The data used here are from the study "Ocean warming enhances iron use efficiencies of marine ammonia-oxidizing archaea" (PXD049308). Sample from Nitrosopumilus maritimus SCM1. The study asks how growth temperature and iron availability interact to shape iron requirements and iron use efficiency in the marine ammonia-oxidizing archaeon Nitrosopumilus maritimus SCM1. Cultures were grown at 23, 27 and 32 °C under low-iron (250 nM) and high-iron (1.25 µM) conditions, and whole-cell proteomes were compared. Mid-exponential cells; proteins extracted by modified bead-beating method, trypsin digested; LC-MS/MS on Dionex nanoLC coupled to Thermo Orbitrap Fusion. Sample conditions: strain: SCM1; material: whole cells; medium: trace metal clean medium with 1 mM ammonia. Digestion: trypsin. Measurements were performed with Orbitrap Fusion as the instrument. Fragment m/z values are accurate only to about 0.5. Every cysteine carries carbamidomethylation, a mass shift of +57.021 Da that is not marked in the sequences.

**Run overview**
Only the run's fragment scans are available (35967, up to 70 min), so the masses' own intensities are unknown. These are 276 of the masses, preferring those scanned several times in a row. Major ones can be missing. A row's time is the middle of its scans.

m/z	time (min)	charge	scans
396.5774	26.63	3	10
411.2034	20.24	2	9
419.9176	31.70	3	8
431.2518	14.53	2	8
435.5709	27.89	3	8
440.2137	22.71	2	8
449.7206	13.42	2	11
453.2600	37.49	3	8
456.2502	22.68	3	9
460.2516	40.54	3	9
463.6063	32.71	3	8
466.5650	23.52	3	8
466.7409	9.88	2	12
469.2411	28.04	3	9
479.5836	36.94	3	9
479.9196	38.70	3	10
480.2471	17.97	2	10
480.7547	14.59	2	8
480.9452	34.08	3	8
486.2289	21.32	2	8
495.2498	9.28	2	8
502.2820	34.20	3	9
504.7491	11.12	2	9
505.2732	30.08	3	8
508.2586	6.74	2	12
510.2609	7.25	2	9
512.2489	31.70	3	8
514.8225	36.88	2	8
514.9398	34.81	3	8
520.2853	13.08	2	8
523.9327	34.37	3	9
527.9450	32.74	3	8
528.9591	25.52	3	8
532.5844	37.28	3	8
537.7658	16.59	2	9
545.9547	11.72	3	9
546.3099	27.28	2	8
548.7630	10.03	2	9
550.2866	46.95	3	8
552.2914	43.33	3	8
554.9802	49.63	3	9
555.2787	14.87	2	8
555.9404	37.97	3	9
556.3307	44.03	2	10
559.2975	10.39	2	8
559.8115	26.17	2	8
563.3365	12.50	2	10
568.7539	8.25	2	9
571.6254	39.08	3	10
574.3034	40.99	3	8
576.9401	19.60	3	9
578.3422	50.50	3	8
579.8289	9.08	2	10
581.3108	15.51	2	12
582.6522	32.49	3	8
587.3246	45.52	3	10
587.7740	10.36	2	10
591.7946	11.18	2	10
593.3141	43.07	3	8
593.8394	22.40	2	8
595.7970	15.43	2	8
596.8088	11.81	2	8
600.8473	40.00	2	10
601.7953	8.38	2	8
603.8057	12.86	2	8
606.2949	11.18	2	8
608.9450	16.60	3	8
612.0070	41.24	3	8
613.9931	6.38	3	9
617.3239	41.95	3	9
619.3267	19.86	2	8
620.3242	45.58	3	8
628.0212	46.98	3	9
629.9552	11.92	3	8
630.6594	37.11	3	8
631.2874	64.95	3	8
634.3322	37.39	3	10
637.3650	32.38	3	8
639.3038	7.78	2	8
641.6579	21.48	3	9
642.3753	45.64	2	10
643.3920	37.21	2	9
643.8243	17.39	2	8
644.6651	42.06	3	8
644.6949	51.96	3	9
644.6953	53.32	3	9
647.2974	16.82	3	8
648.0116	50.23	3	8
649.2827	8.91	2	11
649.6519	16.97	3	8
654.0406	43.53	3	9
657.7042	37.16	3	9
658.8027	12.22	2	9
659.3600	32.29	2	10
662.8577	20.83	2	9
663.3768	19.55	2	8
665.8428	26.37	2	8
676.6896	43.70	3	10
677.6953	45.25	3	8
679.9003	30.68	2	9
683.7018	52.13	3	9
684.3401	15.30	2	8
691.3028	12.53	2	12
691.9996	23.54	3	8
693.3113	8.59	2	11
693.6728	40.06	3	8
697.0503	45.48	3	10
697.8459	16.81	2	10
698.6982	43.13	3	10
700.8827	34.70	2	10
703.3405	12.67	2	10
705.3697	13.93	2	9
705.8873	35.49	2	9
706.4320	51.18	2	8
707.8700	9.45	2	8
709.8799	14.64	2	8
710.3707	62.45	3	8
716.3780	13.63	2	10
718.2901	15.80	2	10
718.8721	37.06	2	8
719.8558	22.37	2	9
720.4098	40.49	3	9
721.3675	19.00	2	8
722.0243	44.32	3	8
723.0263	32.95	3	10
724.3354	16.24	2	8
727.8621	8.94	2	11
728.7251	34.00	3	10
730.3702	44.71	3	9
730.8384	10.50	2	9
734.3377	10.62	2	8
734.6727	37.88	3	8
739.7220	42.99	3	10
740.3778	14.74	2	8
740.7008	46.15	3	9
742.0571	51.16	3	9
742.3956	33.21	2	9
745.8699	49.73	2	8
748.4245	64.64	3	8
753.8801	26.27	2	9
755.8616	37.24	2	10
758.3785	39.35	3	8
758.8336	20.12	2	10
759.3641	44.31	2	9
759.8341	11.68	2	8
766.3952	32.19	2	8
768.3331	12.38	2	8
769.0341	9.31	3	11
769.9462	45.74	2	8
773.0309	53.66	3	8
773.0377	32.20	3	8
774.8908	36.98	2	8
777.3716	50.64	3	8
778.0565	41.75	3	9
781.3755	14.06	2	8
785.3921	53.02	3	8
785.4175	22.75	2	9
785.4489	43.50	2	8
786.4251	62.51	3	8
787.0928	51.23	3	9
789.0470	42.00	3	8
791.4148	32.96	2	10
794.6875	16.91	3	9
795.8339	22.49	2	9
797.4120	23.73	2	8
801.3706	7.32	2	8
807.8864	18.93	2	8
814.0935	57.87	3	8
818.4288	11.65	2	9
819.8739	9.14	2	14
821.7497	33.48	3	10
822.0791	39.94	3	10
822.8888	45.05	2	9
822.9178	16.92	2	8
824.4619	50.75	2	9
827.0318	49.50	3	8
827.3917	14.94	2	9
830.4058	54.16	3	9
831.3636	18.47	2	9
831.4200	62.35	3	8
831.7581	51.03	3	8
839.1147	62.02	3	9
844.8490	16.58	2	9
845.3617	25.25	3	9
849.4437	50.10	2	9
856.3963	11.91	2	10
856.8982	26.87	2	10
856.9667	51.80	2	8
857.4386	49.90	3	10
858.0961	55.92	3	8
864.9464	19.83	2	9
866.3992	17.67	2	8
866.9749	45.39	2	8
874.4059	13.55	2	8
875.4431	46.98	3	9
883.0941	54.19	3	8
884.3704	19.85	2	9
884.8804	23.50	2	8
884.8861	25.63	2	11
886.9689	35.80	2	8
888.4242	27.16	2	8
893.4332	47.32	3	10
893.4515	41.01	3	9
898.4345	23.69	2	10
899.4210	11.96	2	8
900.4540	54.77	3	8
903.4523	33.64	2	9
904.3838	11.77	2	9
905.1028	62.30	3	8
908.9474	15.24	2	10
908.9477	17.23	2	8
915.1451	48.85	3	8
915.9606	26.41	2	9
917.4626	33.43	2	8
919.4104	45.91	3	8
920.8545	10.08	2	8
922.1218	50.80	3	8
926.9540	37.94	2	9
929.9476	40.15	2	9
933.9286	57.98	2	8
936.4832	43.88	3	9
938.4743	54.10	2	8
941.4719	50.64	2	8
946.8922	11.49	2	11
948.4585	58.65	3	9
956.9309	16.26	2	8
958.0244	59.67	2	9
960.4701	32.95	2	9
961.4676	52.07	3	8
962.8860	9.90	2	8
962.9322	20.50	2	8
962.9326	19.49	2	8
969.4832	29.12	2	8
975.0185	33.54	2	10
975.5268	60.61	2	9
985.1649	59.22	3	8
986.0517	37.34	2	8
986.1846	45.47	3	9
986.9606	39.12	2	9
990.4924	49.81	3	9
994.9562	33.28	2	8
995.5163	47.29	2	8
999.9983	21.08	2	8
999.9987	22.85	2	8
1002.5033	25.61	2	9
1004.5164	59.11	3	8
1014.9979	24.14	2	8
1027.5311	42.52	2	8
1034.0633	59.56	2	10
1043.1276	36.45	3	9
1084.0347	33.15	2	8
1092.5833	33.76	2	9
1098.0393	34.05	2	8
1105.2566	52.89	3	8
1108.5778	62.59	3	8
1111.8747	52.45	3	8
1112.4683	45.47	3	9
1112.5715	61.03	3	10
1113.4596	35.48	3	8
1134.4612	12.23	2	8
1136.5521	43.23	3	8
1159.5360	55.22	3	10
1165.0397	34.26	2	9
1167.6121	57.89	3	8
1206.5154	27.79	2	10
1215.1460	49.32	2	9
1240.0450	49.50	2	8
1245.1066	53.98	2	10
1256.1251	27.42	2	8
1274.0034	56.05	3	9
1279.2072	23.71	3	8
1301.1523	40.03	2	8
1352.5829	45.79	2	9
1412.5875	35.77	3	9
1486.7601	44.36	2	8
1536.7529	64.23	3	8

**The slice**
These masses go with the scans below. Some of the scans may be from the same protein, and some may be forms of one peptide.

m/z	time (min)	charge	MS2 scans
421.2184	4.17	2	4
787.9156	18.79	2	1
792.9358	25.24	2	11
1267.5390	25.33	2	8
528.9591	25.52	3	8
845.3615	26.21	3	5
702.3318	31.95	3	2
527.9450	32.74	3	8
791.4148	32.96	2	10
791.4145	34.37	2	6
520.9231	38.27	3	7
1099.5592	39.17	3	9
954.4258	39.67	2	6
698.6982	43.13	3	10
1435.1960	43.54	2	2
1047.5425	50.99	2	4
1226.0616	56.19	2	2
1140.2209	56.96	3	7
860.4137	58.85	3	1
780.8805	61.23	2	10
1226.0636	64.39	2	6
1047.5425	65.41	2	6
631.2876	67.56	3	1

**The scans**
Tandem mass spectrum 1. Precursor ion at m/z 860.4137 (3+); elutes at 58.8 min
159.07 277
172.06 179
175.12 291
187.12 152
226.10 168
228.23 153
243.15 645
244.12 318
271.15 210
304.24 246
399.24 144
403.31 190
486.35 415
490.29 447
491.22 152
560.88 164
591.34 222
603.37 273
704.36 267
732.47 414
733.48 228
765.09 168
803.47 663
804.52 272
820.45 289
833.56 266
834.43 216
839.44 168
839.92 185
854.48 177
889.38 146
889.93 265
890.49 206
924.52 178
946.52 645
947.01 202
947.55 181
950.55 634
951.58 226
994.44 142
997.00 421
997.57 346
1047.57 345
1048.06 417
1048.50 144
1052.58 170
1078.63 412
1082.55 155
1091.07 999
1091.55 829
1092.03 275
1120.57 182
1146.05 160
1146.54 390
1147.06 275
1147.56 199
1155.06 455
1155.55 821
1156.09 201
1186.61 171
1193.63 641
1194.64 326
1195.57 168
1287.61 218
Marked peaks: 175.12 y1, 403.31 y3, 490.29 y4, 603.37 y5, 732.47 y6, 803.47 y7, 950.55 y8, 1078.63 y9, 1193.63 y10, 839.44 y14(2+), 889.93 y15(2+), 946.52 y16(2+), 997.00 y17(2+), 1047.57 y18(2+), 1091.07 y19(2+), 1155.06 y20(2+), 172.06 b3, 271.15 b4, 399.24 b5, 486.35 b6, 1186.61 b12, 1287.61 b13, 924.52 b18(2+), 854.48 parent-H2O(3+), 491.22 y4 isotope, 733.48 y6 isotope, 804.52 y7 isotope, 951.58 y8 isotope, 1194.64 y10 isotope
Call: GGGVQSTTLTFDTVDQFAELSLDR, carrying a sodium ion in place of a proton (+21.982 Da) at an undetermined site (90%)
Protein: Uncharacterized protein (Nmar_1547, A9A4Y9)

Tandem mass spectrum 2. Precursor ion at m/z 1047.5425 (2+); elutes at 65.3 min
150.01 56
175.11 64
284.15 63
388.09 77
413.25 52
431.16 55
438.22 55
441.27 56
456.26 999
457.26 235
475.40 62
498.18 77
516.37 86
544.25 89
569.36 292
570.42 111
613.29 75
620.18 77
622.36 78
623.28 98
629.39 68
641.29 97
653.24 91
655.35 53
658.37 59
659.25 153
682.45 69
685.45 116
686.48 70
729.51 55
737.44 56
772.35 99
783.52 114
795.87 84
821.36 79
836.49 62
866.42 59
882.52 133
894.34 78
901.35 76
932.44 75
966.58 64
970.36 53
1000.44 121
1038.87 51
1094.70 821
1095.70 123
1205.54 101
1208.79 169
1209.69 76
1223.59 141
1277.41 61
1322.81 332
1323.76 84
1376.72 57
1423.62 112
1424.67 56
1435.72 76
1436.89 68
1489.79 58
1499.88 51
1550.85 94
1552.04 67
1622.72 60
Marked peaks: 175.11 y1, 456.26 y4, 569.36 y5, 682.45 y6, 783.52 y7, 882.52 y8, 1094.70 y10, 1208.79 y11, 1322.81 y12, 1435.72 y13, 1550.85 y14, 431.16 b4, 544.25 b5, 659.25 b6, 772.35 b7, 1000.44 b9, 438.22 y4-H2O, 413.25 b4-H2O, 641.29 b6-H2O, 516.37 a5, 457.26 y4 isotope, 570.42 y5 isotope, 1095.70 y10 isotope, 1209.69 y11 isotope, 1323.76 y12 isotope, 1436.89 y13 isotope, 1552.04 y14 isotope
Call: ADEDLDLNNPDVTLIPALR (99%)
Protein: Uncharacterized protein (Nmar_1547, A9A4Y9)

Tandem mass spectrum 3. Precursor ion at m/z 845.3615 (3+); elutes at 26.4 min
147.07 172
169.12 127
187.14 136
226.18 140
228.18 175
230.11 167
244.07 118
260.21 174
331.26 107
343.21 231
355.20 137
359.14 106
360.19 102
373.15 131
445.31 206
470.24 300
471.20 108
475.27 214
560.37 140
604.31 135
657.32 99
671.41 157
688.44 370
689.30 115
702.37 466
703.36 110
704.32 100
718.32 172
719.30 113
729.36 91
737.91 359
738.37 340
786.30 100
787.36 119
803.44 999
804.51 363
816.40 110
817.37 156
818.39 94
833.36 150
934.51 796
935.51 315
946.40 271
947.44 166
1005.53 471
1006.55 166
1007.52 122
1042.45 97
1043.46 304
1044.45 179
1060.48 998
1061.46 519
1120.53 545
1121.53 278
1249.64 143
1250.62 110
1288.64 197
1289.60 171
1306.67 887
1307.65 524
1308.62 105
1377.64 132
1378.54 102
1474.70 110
Marked peaks: 147.07 y1, 260.21 y2, 331.26 y3, 445.31 y4, 560.37 y5, 688.44 y6, 803.44 y7, 934.51 y8, 1005.53 y9, 1120.53 y10, 1249.64 y11, 1306.67 y12, 1377.64 y13, 1474.70 y14, 737.91 y14(2+), 228.18 b2, 343.21 b3, 702.37 b6, 817.37 b7, 946.40 b8, 1060.48 b9, 671.41 y6-NH3, 1042.45 b9-H2O, 1043.46 b9-NH3, 703.36 b6 isotope, 804.51 y7 isotope, 818.39 b7 isotope, 935.51 y8 isotope, 947.44 b8 isotope, 1006.55 y9 isotope, 1044.45 b9-NH3 isotope, 1061.46 b9 isotope, 1121.53 y10 isotope, 1250.62 y11 isotope, 1307.65 y12 isotope, 1378.54 y13 isotope
Call: INDPDFDENPAGEDAMDQDNALK (99%)
Protein: Uncharacterized protein (Nmar_1547, A9A4Y9)

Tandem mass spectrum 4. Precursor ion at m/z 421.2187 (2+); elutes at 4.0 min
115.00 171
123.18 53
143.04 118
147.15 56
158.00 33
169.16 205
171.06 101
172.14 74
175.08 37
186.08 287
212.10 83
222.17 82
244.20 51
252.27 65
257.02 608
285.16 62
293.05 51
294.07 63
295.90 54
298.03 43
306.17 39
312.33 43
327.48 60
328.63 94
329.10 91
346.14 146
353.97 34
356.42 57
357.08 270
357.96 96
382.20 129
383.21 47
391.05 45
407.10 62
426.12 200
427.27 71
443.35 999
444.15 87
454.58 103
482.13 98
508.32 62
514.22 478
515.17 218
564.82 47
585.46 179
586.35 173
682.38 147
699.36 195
Marked peaks: 175.08 y1, 346.14 y3, 443.35 y4, 222.17 y4(2+), 514.22 y5, 585.46 y6, 699.36 y7, 143.04 b2, 257.02 b3, 158.00 y1-NH3, 329.10 y3-NH3, 426.12 y4-NH3, 682.38 y7-NH3, 382.20 b5-NH3, 115.00 a2, 383.21 b5-NH3 isotope, 427.27 y4-NH3 isotope, 515.17 y5 isotope
Call: AANAAPNGR (99%)
Protein: Uncharacterized protein (Nmar_1547, A9A4Y9)

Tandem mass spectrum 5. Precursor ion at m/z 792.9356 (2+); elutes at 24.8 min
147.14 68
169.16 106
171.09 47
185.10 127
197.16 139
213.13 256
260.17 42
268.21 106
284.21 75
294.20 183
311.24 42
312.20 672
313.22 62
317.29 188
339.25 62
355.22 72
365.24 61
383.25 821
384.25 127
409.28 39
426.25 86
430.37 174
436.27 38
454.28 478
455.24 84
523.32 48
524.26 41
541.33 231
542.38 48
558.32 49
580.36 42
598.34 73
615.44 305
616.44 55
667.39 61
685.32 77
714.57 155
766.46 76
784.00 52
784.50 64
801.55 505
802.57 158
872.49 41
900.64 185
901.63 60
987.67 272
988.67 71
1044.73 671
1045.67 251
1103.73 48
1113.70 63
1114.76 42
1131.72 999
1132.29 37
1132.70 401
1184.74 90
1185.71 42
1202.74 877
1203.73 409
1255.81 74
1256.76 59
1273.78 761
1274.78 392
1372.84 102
Marked peaks: 147.14 y1, 260.17 y2, 317.29 y3, 430.37 y4, 558.32 y5, 615.44 y6, 714.57 y7, 801.55 y8, 900.64 y9, 987.67 y10, 1044.73 y11, 1131.72 y12, 1202.74 y13, 1273.78 y14, 1372.84 y15, 213.13 b2, 312.20 b3, 383.25 b4, 454.28 b5, 541.33 b6, 598.34 b7, 685.32 b8, 1113.70 y12-H2O, 1184.74 y13-H2O, 1255.81 y14-H2O, 294.20 b3-H2O, 365.24 b4-H2O, 436.27 b5-H2O, 523.32 b6-H2O, 580.36 b7-H2O, 667.39 b8-H2O, 766.46 b9-H2O, 185.10 a2, 284.21 a3, 355.22 a4, 426.25 a5, 784.00 parent-H2O(2+), 384.25 b4 isotope, 455.24 b5 isotope, 542.38 b6 isotope, 616.44 y6 isotope, 802.57 y8 isotope, 901.63 y9 isotope, 988.67 y10 isotope, 1045.67 y11 isotope, 1203.73 y13 isotope, 1274.78 y14 isotope
Call: DPVAASGSVSVGQIGLK (99%)
Protein: Uncharacterized protein (Nmar_1547, A9A4Y9)

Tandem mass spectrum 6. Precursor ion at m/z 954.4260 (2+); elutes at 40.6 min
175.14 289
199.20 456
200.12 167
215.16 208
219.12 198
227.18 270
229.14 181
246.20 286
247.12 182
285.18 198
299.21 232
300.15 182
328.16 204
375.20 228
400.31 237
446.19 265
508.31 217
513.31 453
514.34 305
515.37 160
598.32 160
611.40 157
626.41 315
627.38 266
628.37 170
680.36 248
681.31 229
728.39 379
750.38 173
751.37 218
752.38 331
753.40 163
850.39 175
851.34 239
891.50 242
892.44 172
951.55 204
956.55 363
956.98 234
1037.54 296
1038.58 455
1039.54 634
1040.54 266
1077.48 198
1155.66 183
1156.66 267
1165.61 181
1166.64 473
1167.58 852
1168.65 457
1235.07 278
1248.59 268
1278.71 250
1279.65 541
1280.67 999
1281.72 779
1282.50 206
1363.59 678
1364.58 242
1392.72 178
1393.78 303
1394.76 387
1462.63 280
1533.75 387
Marked peaks: 175.14 y1, 508.31 y4, 728.39 y6, 891.50 y7, 1077.48 y8, 1248.59 y10, 1363.59 y11, 1462.63 y12, 1533.75 y13, 247.12 b2, 375.20 b3, 446.19 b4, 229.14 b2-H2O, 219.12 a2, 892.44 y7 isotope, 1364.58 y11 isotope
Call: M[Oxidation]VQAVDGNWYGYFADR (99%)
Protein: Uncharacterized protein (Nmar_1547, A9A4Y9)

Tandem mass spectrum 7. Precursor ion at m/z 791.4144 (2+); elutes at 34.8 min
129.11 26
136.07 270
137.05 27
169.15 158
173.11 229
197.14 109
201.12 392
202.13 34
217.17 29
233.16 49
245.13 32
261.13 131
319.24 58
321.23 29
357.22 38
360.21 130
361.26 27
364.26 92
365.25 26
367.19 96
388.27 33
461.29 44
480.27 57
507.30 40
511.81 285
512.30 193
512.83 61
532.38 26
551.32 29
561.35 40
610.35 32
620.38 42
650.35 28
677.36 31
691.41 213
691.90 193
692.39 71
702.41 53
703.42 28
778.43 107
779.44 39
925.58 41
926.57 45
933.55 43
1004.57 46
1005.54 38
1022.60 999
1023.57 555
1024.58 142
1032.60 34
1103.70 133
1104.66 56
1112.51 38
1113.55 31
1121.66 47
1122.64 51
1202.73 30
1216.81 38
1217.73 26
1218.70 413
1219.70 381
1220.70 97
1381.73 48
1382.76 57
Marked peaks: 321.23 y3, 507.30 y5, 620.38 y6, 778.43 y8, 925.58 y9, 1022.60 y10, 511.81 y10(2+), 1121.66 y11, 561.35 y11(2+), 1218.70 y12, 1381.73 y13, 691.41 y13(2+), 201.12 b2, 364.26 b3, 461.29 b4, 129.11 y1-H2O, 217.17 y2-NH3, 1004.57 y10-H2O, 1103.70 y11-H2O, 173.11 a2, 532.38 a5, 136.07 imm Y, 365.25 b3 isotope, 779.44 y8 isotope, 1023.57 y10 isotope, 1219.70 y12 isotope
Call: TVYPVPFGTIADSSK (99%)
Protein: Uncharacterized protein (Nmar_1547, A9A4Y9)

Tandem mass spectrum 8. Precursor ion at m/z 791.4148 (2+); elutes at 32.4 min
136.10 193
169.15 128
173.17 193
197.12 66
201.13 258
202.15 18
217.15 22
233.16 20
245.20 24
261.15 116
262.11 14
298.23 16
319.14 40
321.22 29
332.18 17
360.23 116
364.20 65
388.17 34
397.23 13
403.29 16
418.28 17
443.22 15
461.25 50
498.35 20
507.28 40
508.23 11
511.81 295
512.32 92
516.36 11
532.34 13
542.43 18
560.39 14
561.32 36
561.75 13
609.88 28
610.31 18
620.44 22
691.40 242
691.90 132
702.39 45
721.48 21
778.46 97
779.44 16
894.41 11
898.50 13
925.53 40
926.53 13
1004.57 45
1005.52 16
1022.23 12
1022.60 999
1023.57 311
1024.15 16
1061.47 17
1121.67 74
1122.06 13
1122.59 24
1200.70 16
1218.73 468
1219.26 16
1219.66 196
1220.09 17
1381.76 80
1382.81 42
Same precursor as scan 7, but 2 min earlier. Recurring here: scan 7's y9, y10, y10(2+), y11, y11(2+), y12, y13 and y13(2+).
Marked peaks: 321.22 y3, 507.28 y5, 620.44 y6, 721.48 y7, 778.46 y8, 925.53 y9, 1022.60 y10, 511.81 y10(2+), 1121.67 y11, 561.32 y11(2+), 1218.73 y12, 609.88 y12(2+), 1381.76 y13, 691.40 y13(2+), 201.13 b2, 364.20 b3, 461.25 b4, 217.15 y2-NH3, 1004.57 y10-H2O, 173.17 a2, 136.10 imm Y, 508.23 y5 isotope, 779.44 y8 isotope, 926.53 y9 isotope, 1023.57 y10 isotope, 1382.81 y13 isotope
Call: TVYPVPFGTIADSSK (99%)
Protein: Uncharacterized protein (Nmar_1547, A9A4Y9)

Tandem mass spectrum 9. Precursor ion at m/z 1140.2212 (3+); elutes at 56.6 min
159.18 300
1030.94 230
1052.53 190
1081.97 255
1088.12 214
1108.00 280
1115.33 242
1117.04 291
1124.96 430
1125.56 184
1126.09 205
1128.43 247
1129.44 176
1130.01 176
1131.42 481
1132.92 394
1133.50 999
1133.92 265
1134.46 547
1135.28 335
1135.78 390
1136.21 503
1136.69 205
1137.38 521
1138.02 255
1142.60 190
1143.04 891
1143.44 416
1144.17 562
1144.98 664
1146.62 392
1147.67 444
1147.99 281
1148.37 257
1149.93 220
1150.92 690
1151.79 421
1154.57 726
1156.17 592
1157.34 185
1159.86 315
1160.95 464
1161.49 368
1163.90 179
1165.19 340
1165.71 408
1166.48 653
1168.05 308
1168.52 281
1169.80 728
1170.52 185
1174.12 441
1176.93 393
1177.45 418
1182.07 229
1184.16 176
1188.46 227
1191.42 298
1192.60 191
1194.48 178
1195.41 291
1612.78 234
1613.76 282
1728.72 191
Marked peaks: 1170.52 y10, 1612.78 y14, 1184.16 y20(2+), 1052.53 b10, 1165.71 b11, 1124.96 b20(2+), 1147.67 b11-H2O, 159.18 imm W, 1613.76 y14 isotope
Call: VSQVHATITDLWLNIDPTDEDSWTFATNTK (60%)
Protein: Uncharacterized protein (Nmar_1547, A9A4Y9), if the peptide is right

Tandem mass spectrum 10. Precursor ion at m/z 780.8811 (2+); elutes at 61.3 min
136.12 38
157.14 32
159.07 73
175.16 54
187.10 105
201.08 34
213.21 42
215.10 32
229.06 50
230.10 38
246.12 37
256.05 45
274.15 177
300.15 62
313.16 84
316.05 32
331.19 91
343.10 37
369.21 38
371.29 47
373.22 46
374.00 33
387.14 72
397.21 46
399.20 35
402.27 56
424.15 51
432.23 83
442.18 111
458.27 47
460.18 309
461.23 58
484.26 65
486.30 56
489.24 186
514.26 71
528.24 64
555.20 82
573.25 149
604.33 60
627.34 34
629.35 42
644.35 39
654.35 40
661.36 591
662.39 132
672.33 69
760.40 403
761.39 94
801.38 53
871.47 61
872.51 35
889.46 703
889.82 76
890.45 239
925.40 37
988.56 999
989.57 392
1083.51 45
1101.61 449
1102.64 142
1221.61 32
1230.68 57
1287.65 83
Marked peaks: 175.16 y1, 402.27 y4, 489.24 y5, 604.33 y6, 661.36 y7, 760.40 y8, 889.46 y9, 988.56 y10, 1101.61 y11, 1287.65 y13, 187.10 b2, 460.18 b5, 573.25 b6, 672.33 b7, 801.38 b8, 157.14 y1-H2O, 871.47 y9-H2O, 1083.51 y11-H2O, 313.16 b4-H2O, 442.18 b5-H2O, 555.20 b6-H2O, 654.35 b7-H2O, 159.07 a2, 246.12 a3, 432.23 a5, 274.15 b3 or y2, 331.19 b4 or y3, 461.23 b5 isotope, 662.39 y7 isotope, 761.39 y8 isotope, 989.57 y10 isotope, 1102.64 y11 isotope
Call: DASGEIVEVGDSAGVR (98%)
Protein: Uncharacterized protein (Nmar_1547, A9A4Y9)

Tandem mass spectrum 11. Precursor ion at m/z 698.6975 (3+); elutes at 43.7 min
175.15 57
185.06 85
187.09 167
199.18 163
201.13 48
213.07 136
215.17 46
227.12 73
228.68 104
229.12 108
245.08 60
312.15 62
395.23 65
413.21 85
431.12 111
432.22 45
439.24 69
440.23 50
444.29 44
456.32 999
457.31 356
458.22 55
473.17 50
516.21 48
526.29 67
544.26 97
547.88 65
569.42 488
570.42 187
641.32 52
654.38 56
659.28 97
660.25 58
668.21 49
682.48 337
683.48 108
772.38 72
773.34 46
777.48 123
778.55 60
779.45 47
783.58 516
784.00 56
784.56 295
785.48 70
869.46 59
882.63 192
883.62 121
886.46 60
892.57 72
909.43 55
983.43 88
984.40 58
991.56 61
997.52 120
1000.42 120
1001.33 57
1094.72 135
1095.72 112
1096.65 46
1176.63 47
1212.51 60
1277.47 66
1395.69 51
Same neutral mass as scan 2, in a different charge state, but 22 min earlier. Recurring here: that scan's b9, y1, y4, y5, y6, y7, y8 and y10.
Marked peaks: 175.15 y1, 456.32 y4, 228.68 y4(2+), 569.42 y5, 682.48 y6, 783.58 y7, 882.63 y8, 997.52 y9, 1094.72 y10, 547.88 y10(2+), 187.09 b2, 431.12 b4, 544.26 b5, 659.28 b6, 772.38 b7, 886.46 b8, 1000.42 b9, 1212.51 b11, 439.24 y4-NH3, 413.21 b4-H2O, 526.29 b5-H2O, 641.32 b6-H2O, 869.46 b8-NH3, 983.43 b9-NH3, 516.21 a5, 457.31 y4 isotope, 570.42 y5 isotope, 683.48 y6 isotope, 773.34 b7 isotope, 883.62 y8 isotope, 984.40 b9-NH3 isotope, 1001.33 b9 isotope, 1095.72 y10 isotope
Call: ADEDLDLNNPDVTLIPALR (99%)
Protein: Uncharacterized protein (Nmar_1547, A9A4Y9)

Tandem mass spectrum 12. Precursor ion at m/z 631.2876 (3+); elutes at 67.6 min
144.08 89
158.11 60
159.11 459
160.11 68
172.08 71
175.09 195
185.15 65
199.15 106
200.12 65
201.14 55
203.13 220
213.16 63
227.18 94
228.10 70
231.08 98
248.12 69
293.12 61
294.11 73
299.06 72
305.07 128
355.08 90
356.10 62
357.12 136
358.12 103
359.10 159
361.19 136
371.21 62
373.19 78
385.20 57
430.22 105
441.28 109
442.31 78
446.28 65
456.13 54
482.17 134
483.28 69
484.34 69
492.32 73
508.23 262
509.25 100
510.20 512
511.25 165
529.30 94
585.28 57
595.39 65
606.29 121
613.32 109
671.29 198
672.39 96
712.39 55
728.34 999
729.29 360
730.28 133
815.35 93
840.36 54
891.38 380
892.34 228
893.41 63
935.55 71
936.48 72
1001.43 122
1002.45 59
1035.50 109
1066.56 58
Against scan 6, the neutral mass is about 16.00 Da lighter. Recurring here: scan 6's y1, y4, y6 and y7. Moved by the same mass: scan 6's b2 to 231.08, b3 to 359.10, b4 to 430.22.
Marked peaks: 175.09 y1, 361.19 y3, 508.23 y4, 671.29 y5, 728.34 y6, 891.38 y7, 446.28 y7(2+), 231.08 b2, 359.10 b3, 430.22 b4, 529.30 b5, 815.35 b8, 1001.43 b9, 158.11 y1-NH3, 213.16 b2-H2O, 492.32 b9-H2O(2+), 203.13 a2, 159.11 imm W, 509.25 y4 isotope, 672.39 y5 isotope, 729.29 y6 isotope, 892.34 y7 isotope, 1002.45 b9 isotope
Call: MVQAVDGNWYGYFADR (99%)
Protein: Uncharacterized protein (Nmar_1547, A9A4Y9)

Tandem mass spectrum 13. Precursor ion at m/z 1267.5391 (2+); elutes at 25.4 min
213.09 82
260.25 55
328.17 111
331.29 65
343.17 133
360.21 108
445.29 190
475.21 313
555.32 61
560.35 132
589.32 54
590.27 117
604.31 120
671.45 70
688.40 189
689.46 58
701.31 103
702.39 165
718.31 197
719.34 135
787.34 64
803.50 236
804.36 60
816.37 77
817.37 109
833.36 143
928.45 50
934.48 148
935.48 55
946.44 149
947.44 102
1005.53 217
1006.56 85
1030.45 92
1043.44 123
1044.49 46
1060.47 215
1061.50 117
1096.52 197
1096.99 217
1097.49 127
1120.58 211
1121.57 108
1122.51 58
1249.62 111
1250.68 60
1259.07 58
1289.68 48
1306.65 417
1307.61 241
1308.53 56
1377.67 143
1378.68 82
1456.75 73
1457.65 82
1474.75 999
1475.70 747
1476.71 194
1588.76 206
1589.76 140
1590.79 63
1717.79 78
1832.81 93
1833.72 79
Same neutral mass as scan 3, at another charge. Shared peaks include that scan's y7, y8, y9, y10, y11, y12, y13 and y14.
Marked peaks: 260.25 y2, 331.29 y3, 445.29 y4, 560.35 y5, 688.40 y6, 803.50 y7, 934.48 y8, 1005.53 y9, 1120.58 y10, 1249.62 y11, 1306.65 y12, 1377.67 y13, 1474.75 y14, 1588.76 y15, 1717.79 y16, 1832.81 y17, 1096.52 y20(2+), 343.17 b3, 555.32 b5, 702.39 b6, 817.37 b7, 946.44 b8, 1060.47 b9, 671.45 y6-NH3, 1289.68 y12-NH3, 1456.75 y14-H2O, 1457.65 y14-NH3, 928.45 b8-H2O, 1043.44 b9-NH3, 804.36 y7 isotope, 935.48 y8 isotope, 947.44 b8 isotope, 1006.56 y9 isotope, 1044.49 b9-NH3 isotope, 1061.50 b9 isotope, 1121.57 y10 isotope, 1250.68 y11 isotope, 1307.61 y12 isotope, 1378.68 y13 isotope, 1475.70 y14 isotope, 1589.76 y15 isotope, 1833.72 y17 isotope
Call: INDPDFDENPAGEDAMDQDNALK (99%)
Protein: Uncharacterized protein (Nmar_1547, A9A4Y9)

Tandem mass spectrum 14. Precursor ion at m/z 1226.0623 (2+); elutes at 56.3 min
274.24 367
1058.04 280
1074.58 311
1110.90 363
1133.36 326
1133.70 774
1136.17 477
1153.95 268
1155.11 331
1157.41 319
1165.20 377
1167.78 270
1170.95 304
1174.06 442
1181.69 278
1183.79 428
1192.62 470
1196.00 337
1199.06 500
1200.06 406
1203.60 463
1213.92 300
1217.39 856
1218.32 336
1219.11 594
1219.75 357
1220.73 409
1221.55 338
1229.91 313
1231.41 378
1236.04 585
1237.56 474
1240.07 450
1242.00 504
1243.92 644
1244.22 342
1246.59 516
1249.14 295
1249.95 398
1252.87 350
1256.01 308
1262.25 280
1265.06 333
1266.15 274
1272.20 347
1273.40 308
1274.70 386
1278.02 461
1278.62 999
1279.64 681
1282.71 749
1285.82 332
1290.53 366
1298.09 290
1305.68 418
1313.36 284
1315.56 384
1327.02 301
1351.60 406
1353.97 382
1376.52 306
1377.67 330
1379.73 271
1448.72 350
Marked peaks: 274.24 y2, 1074.58 y8, 1278.62 y10, 1377.67 y11, 1448.72 y12, 1217.39 parent-H2O(2+), 1279.64 y10 isotope
Call: ETVVDEDNTAVGFNFFNYDVR (90%)
Protein: Uncharacterized protein (Nmar_1547, A9A4Y9)

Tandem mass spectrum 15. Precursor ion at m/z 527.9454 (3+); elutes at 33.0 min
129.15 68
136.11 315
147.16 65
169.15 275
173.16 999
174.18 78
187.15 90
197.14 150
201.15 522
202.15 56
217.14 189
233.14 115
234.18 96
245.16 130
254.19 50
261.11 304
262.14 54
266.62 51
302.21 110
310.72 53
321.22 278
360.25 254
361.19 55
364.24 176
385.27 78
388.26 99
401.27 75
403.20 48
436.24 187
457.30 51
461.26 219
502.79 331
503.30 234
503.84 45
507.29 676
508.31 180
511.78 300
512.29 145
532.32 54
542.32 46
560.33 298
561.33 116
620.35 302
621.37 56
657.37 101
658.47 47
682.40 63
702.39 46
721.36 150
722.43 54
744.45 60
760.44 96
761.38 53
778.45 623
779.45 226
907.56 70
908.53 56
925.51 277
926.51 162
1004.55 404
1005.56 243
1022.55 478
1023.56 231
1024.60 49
Same neutral mass as scan 7, at another charge, but 2 min earlier. Shared peaks include scan 7's b4, y3, y5, y6, y8, y9, y10 and y10(2+).
Marked peaks: 147.16 y1, 234.18 y2, 321.22 y3, 436.24 y4, 507.29 y5, 254.19 y5(2+), 620.35 y6, 310.72 y6(2+), 721.36 y7, 778.45 y8, 925.51 y9, 1022.55 y10, 511.78 y10(2+), 201.15 b2, 364.24 b3, 461.26 b4, 560.33 b5, 657.37 b6, 129.15 y1-H2O, 217.14 y2-NH3, 760.44 y8-H2O, 907.56 y9-H2O, 502.79 y10-H2O(2+), 682.40 y13-H2O(2+), 542.32 b5-H2O, 173.16 a2, 532.32 a5, 136.11 imm Y, 508.31 y5 isotope, 621.37 y6 isotope, 658.47 b6 isotope, 722.43 y7 isotope, 779.45 y8 isotope, 926.51 y9 isotope, 1023.56 y10 isotope
Call: TVYPVPFGTIADSSK (99%)
Protein: Uncharacterized protein (Nmar_1547, A9A4Y9)

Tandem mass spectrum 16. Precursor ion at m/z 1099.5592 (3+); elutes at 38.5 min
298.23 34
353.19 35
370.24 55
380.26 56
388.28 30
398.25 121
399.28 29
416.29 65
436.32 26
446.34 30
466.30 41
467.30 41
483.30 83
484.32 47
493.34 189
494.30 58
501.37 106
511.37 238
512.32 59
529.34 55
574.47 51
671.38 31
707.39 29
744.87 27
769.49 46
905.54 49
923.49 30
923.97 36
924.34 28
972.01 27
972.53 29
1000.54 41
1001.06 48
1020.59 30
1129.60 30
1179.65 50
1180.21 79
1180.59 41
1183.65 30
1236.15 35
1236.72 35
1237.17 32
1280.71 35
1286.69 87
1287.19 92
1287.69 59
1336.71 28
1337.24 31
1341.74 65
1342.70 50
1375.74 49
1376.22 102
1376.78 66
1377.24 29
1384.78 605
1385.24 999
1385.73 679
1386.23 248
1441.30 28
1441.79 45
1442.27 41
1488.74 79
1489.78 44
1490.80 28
Marked peaks: 446.34 y4, 574.47 y5, 905.54 y8, 1020.59 y9, 1183.65 y10, 1341.74 y12, 1488.74 y13, 972.01 y18(2+), 1000.54 y19(2+), 1179.65 y22(2+), 1236.15 y23(2+), 1286.69 y24(2+), 1384.78 y26(2+), 1441.30 y27(2+), 416.29 b5, 529.34 b6, 398.25 b5-H2O, 511.37 b6-H2O, 1280.71 b13-NH3, 501.37 a6, 399.28 b5-H2O isotope, 512.32 b6-H2O isotope, 1342.70 y12 isotope, 1489.78 y13 isotope
Call: LGTGSIPVTITEQGPNSGVFGTYDESDKSVLK (99%)
Protein: Uncharacterized protein (Nmar_1547, A9A4Y9)

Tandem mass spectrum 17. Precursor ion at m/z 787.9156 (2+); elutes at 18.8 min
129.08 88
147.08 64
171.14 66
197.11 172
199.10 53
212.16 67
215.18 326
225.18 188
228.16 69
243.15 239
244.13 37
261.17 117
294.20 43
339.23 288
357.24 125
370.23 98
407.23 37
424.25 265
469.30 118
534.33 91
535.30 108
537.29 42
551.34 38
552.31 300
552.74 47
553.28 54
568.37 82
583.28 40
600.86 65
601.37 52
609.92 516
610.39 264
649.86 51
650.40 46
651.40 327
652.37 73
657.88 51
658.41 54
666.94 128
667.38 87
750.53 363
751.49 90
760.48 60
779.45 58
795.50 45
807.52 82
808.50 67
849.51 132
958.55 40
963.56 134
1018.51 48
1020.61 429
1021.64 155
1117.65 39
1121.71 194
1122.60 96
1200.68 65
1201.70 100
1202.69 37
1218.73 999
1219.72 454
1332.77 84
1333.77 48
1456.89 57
Marked peaks: 147.08 y1, 261.17 y2, 424.25 y3, 552.31 y4, 651.40 y5, 750.53 y6, 849.51 y7, 963.56 y8, 1020.61 y9, 1121.71 y10, 1218.73 y11, 609.92 y11(2+), 1332.77 y12, 666.94 y12(2+), 243.15 b2, 357.24 b3, 129.08 y1-H2O, 407.23 y3-NH3, 534.33 y4-H2O, 535.30 y4-NH3, 1200.68 y11-H2O, 1201.70 y11-NH3, 600.86 y11-H2O(2+), 225.18 b2-H2O, 339.23 b3-H2O, 537.29 b5-H2O, 807.52 b8-H2O, 215.18 a2, 652.37 y5 isotope, 751.49 y6 isotope, 1021.64 y9 isotope, 1122.60 y10 isotope, 1202.69 y11-NH3 isotope, 1219.72 y11 isotope, 1333.77 y12 isotope
Call: ELNPTGNVVVQYNK (99%)
Protein: Uncharacterized protein (Nmar_1547, A9A4Y9)

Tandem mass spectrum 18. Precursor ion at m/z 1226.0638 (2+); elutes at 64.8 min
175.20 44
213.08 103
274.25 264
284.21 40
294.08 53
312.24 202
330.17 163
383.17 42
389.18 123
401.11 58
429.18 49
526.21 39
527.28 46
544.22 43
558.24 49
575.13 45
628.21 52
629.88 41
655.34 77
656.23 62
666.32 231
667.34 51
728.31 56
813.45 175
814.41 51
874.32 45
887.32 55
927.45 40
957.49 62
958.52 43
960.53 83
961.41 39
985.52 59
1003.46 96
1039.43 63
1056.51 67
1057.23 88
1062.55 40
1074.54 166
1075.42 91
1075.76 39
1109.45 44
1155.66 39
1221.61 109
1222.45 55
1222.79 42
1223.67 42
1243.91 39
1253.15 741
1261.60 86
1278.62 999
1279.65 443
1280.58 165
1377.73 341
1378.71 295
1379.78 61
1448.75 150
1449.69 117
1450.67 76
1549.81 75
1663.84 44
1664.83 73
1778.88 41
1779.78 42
Same precursor as scan 14, but 9 min later. The peaks in common include that scan's y2, y10, y11 and y12.
Marked peaks: 175.20 y1, 274.25 y2, 389.18 y3, 666.32 y5, 813.45 y6, 960.53 y7, 1221.61 y9, 1278.62 y10, 1377.73 y11, 1448.75 y12, 1549.81 y13, 1663.84 y14, 1778.88 y15, 330.17 b3, 429.18 b4, 544.22 b5, 1003.46 b9, 1261.60 y10-NH3, 213.08 b2-H2O, 312.24 b3-H2O, 526.21 b5-H2O, 527.28 b5-NH3, 655.34 b6-H2O, 985.52 b9-H2O, 1155.66 b11-H2O, 1074.54 y8 or b10, 667.34 y5 isotope, 814.41 y6 isotope, 961.41 y7 isotope, 1222.45 y9 isotope, 1279.65 y10 isotope, 1378.71 y11 isotope, 1449.69 y12 isotope, 1779.78 y15 isotope
Call: ETVVDEDNTAVGFNFFNYDVR (99%)
Protein: Uncharacterized protein (Nmar_1547, A9A4Y9)

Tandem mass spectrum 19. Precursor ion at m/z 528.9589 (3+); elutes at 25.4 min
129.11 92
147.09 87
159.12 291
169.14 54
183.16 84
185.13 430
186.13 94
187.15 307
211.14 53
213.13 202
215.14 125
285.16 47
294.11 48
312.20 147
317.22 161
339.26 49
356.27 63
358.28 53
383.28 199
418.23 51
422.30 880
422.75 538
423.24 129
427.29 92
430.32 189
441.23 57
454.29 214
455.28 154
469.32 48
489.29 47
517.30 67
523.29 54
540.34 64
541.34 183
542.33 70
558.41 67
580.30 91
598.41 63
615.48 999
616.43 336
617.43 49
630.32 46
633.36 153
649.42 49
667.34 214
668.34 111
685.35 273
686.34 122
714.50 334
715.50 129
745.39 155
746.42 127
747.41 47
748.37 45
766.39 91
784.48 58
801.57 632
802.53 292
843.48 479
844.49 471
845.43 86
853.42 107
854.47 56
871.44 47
Same neutral mass as scan 5, at another charge. The peaks in common include that scan's b8, y1, y3, y4, y5, y6, y7 and y8.
Marked peaks: 147.09 y1, 317.22 y3, 159.12 y3(2+), 430.32 y4, 558.41 y5, 615.48 y6, 714.50 y7, 801.57 y8, 213.13 b2, 312.20 b3, 383.28 b4, 454.29 b5, 541.34 b6, 685.35 b8, 871.44 b10, 129.11 y1-H2O, 540.34 y5-H2O, 294.11 b3-H2O, 580.30 b7-H2O, 667.34 b8-H2O, 766.39 b9-H2O, 853.42 b10-H2O, 427.29 b10-H2O(2+), 185.13 a2, 542.33 b6 isotope, 616.43 y6 isotope, 668.34 b8-H2O isotope, 686.34 b8 isotope, 715.50 y7 isotope, 802.53 y8 isotope, 854.47 b10-H2O isotope
Call: DPVAASGSVSVGQIGLK (99%)
Protein: Uncharacterized protein (Nmar_1547, A9A4Y9)

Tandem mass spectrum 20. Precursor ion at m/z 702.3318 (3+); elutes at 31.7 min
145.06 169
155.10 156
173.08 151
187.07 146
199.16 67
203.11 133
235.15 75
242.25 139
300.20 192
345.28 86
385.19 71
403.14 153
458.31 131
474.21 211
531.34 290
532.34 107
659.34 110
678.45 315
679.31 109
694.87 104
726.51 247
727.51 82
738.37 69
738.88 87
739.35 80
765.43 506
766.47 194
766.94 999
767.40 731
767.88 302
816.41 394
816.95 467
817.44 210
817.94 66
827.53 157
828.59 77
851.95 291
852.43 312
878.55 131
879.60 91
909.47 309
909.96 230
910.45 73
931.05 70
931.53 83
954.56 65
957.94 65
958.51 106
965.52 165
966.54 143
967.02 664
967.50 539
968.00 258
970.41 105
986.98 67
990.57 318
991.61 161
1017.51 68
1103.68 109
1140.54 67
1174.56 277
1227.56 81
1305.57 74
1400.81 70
Marked peaks: none made
Call: unidentified

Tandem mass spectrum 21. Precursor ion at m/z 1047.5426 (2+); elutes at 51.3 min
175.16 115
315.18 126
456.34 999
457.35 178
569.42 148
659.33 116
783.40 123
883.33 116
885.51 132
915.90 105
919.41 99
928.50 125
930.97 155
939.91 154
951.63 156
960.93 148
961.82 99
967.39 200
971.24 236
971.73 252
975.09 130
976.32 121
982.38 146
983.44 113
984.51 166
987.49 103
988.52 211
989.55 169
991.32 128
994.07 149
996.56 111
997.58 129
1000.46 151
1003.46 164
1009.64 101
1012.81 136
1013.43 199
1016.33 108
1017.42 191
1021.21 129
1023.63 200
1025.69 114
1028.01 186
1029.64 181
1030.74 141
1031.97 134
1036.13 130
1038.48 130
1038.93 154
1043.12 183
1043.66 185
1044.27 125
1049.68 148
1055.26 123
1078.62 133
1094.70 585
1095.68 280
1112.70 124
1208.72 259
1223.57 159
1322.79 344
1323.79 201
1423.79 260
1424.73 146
The same neutral mass as scan 11, at another charge, but 8 min later. The peaks in common include scan 11's b6, b9, y1, y4, y5, y7, y9 and y10.
Marked peaks: 175.16 y1, 456.34 y4, 569.42 y5, 783.40 y7, 997.58 y9, 1094.70 y10, 1208.72 y11, 1322.79 y12, 659.33 b6, 1000.46 b9, 982.38 b9-H2O, 1038.48 parent-H2O(2+), 457.35 y4 isotope, 1095.68 y10 isotope, 1323.79 y12 isotope
Call: ADEDLDLNNPDVTLIPALR (99%)
Protein: Uncharacterized protein (Nmar_1547, A9A4Y9)

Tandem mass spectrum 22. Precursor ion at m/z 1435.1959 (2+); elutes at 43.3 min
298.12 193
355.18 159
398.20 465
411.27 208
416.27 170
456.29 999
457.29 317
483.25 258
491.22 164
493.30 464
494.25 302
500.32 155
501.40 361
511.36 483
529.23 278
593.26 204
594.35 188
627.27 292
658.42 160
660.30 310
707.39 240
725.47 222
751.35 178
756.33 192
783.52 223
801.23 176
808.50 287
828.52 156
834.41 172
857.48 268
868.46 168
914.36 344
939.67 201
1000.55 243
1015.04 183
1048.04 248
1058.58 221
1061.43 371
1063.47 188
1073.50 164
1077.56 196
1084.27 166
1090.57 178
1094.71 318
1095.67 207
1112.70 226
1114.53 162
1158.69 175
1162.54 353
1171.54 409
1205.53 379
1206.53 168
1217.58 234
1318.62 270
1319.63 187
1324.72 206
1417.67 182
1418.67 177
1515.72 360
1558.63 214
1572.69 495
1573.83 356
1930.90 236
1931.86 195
Compared with scan 16, the neutral mass is about 427.28 Da lighter. Recurring here: that scan's b5 and b6. Shifted by that mass, divided by the ion's charge: scan 16's y9 to 593.26 (y5 here), y10 to 756.33 (y6 here), y12 to 914.36 (y8 here), y13 to 1061.43 (y9 here), y26(2+) to 1171.54 (y22(2+) here).
Marked peaks: 593.26 y5, 756.33 y6, 857.48 y7, 914.36 y8, 1061.43 y9, 1217.58 y11, 1515.72 y14, 1572.69 y15, 1930.90 y18, 1171.54 y22(2+), 416.27 b5, 529.23 b6, 725.47 b8, 939.67 b10, 398.20 b5-H2O, 511.36 b6-H2O, 707.39 b8-H2O, 808.50 b9-H2O, 501.40 a6, 1573.83 y15 isotope, 1931.86 y18 isotope
Call: LGTGSIPVTITEQGPNSGVFGTYDESDK (90%)
Protein: Uncharacterized protein (Nmar_1547, A9A4Y9)

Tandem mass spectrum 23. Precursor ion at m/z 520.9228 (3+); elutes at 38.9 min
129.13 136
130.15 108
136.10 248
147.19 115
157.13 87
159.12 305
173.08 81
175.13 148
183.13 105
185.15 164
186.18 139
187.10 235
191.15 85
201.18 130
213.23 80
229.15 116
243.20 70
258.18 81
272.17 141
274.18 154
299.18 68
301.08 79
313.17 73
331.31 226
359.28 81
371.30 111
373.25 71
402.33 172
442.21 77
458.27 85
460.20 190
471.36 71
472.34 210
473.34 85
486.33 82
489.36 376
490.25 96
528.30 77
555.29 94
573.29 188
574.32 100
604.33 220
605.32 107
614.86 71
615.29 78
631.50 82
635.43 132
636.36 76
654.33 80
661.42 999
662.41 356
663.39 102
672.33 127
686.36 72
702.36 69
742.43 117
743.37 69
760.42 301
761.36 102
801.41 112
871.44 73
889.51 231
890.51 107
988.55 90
The same neutral mass as scan 10, in a different charge state, but 22 min earlier. Recurring here: scan 10's y1, y4, y5, y6, y7, y8, y9 and y10.
Marked peaks: 175.13 y1, 402.33 y4, 489.36 y5, 604.33 y6, 661.42 y7, 760.42 y8, 889.51 y9, 988.55 y10, 187.10 b2, 460.20 b5, 573.29 b6, 672.33 b7, 801.41 b8, 157.13 y1-H2O, 471.36 y5-H2O, 742.43 y8-H2O, 871.44 y9-H2O, 555.29 b6-H2O, 654.33 b7-H2O, 159.12 a2, 274.18 y2 or b3, 635.43 b14-H2O(2+) or y13-H2O(2+), 490.25 y5 isotope, 605.32 y6 isotope, 662.41 y7 isotope, 761.36 y8 isotope, 890.51 y9 isotope
Call: DASGEIVEVGDSAGVR (99%)
Protein: Uncharacterized protein (Nmar_1547, A9A4Y9)

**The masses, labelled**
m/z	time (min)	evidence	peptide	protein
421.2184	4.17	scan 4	AANAAPNGR	Uncharacterized protein (A9A4Y9)
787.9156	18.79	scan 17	ELNPTGNVVVQYNK	Uncharacterized protein (A9A4Y9)
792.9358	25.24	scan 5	DPVAASGSVSVGQIGLK	Uncharacterized protein (A9A4Y9)
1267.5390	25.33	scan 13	INDPDFDENPAGEDAMDQDNALK	Uncharacterized protein (A9A4Y9)
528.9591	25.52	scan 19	DPVAASGSVSVGQIGLK	Uncharacterized protein (A9A4Y9)
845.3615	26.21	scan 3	INDPDFDENPAGEDAMDQDNALK	Uncharacterized protein (A9A4Y9)
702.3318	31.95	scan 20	unknown	-
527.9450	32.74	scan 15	TVYPVPFGTIADSSK	Uncharacterized protein (A9A4Y9)
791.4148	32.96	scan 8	TVYPVPFGTIADSSK	Uncharacterized protein (A9A4Y9)
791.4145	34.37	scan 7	TVYPVPFGTIADSSK	Uncharacterized protein (A9A4Y9)
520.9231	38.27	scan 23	DASGEIVEVGDSAGVR	Uncharacterized protein (A9A4Y9)
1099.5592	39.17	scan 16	LGTGSIPVTITEQGPNSGVFGTYDESDKSVLK	Uncharacterized protein (A9A4Y9)
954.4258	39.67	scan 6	M[Oxidation]VQAVDGNWYGYFADR	Uncharacterized protein (A9A4Y9)
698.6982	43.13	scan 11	ADEDLDLNNPDVTLIPALR	Uncharacterized protein (A9A4Y9)
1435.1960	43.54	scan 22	LGTGSIPVTITEQGPNSGVFGTYDESDK	Uncharacterized protein (A9A4Y9)
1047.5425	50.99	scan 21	ADEDLDLNNPDVTLIPALR	Uncharacterized protein (A9A4Y9)
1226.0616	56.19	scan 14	ETVVDEDNTAVGFNFFNYDVR	Uncharacterized protein (A9A4Y9)
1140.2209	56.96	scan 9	VSQVHATITDLWLNIDPTDEDSWTFATNTK (uncertain)	Uncharacterized protein (A9A4Y9), if the peptide is right
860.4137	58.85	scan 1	GGGVQSTTLTFDTVDQFAELSLDR + a sodium ion in place of a proton (+21.982 Da) (site open)	Uncharacterized protein (A9A4Y9)
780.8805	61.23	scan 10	DASGEIVEVGDSAGVR	Uncharacterized protein (A9A4Y9)
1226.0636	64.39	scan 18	ETVVDEDNTAVGFNFFNYDVR	Uncharacterized protein (A9A4Y9)
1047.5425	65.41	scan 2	ADEDLDLNNPDVTLIPALR	Uncharacterized protein (A9A4Y9)
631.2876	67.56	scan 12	MVQAVDGNWYGYFADR	Uncharacterized protein (A9A4Y9)

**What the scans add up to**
- Scans 1, 2, 3, 4, 5, 6, 7, 8, 10, 11, 12, 13, 14, 15, 16, 17, 18, 19, 21, 22 and 23: 12 peptides of Uncharacterized protein (Nmar_1547, A9A4Y9). These scans cover residues 90-105, 199-215, 232-269, 397-428, 489-507, 610-630, 995-1010, 1021-1044 and 1075-1097 of its 1734 residues. Scan 9 may belong here too.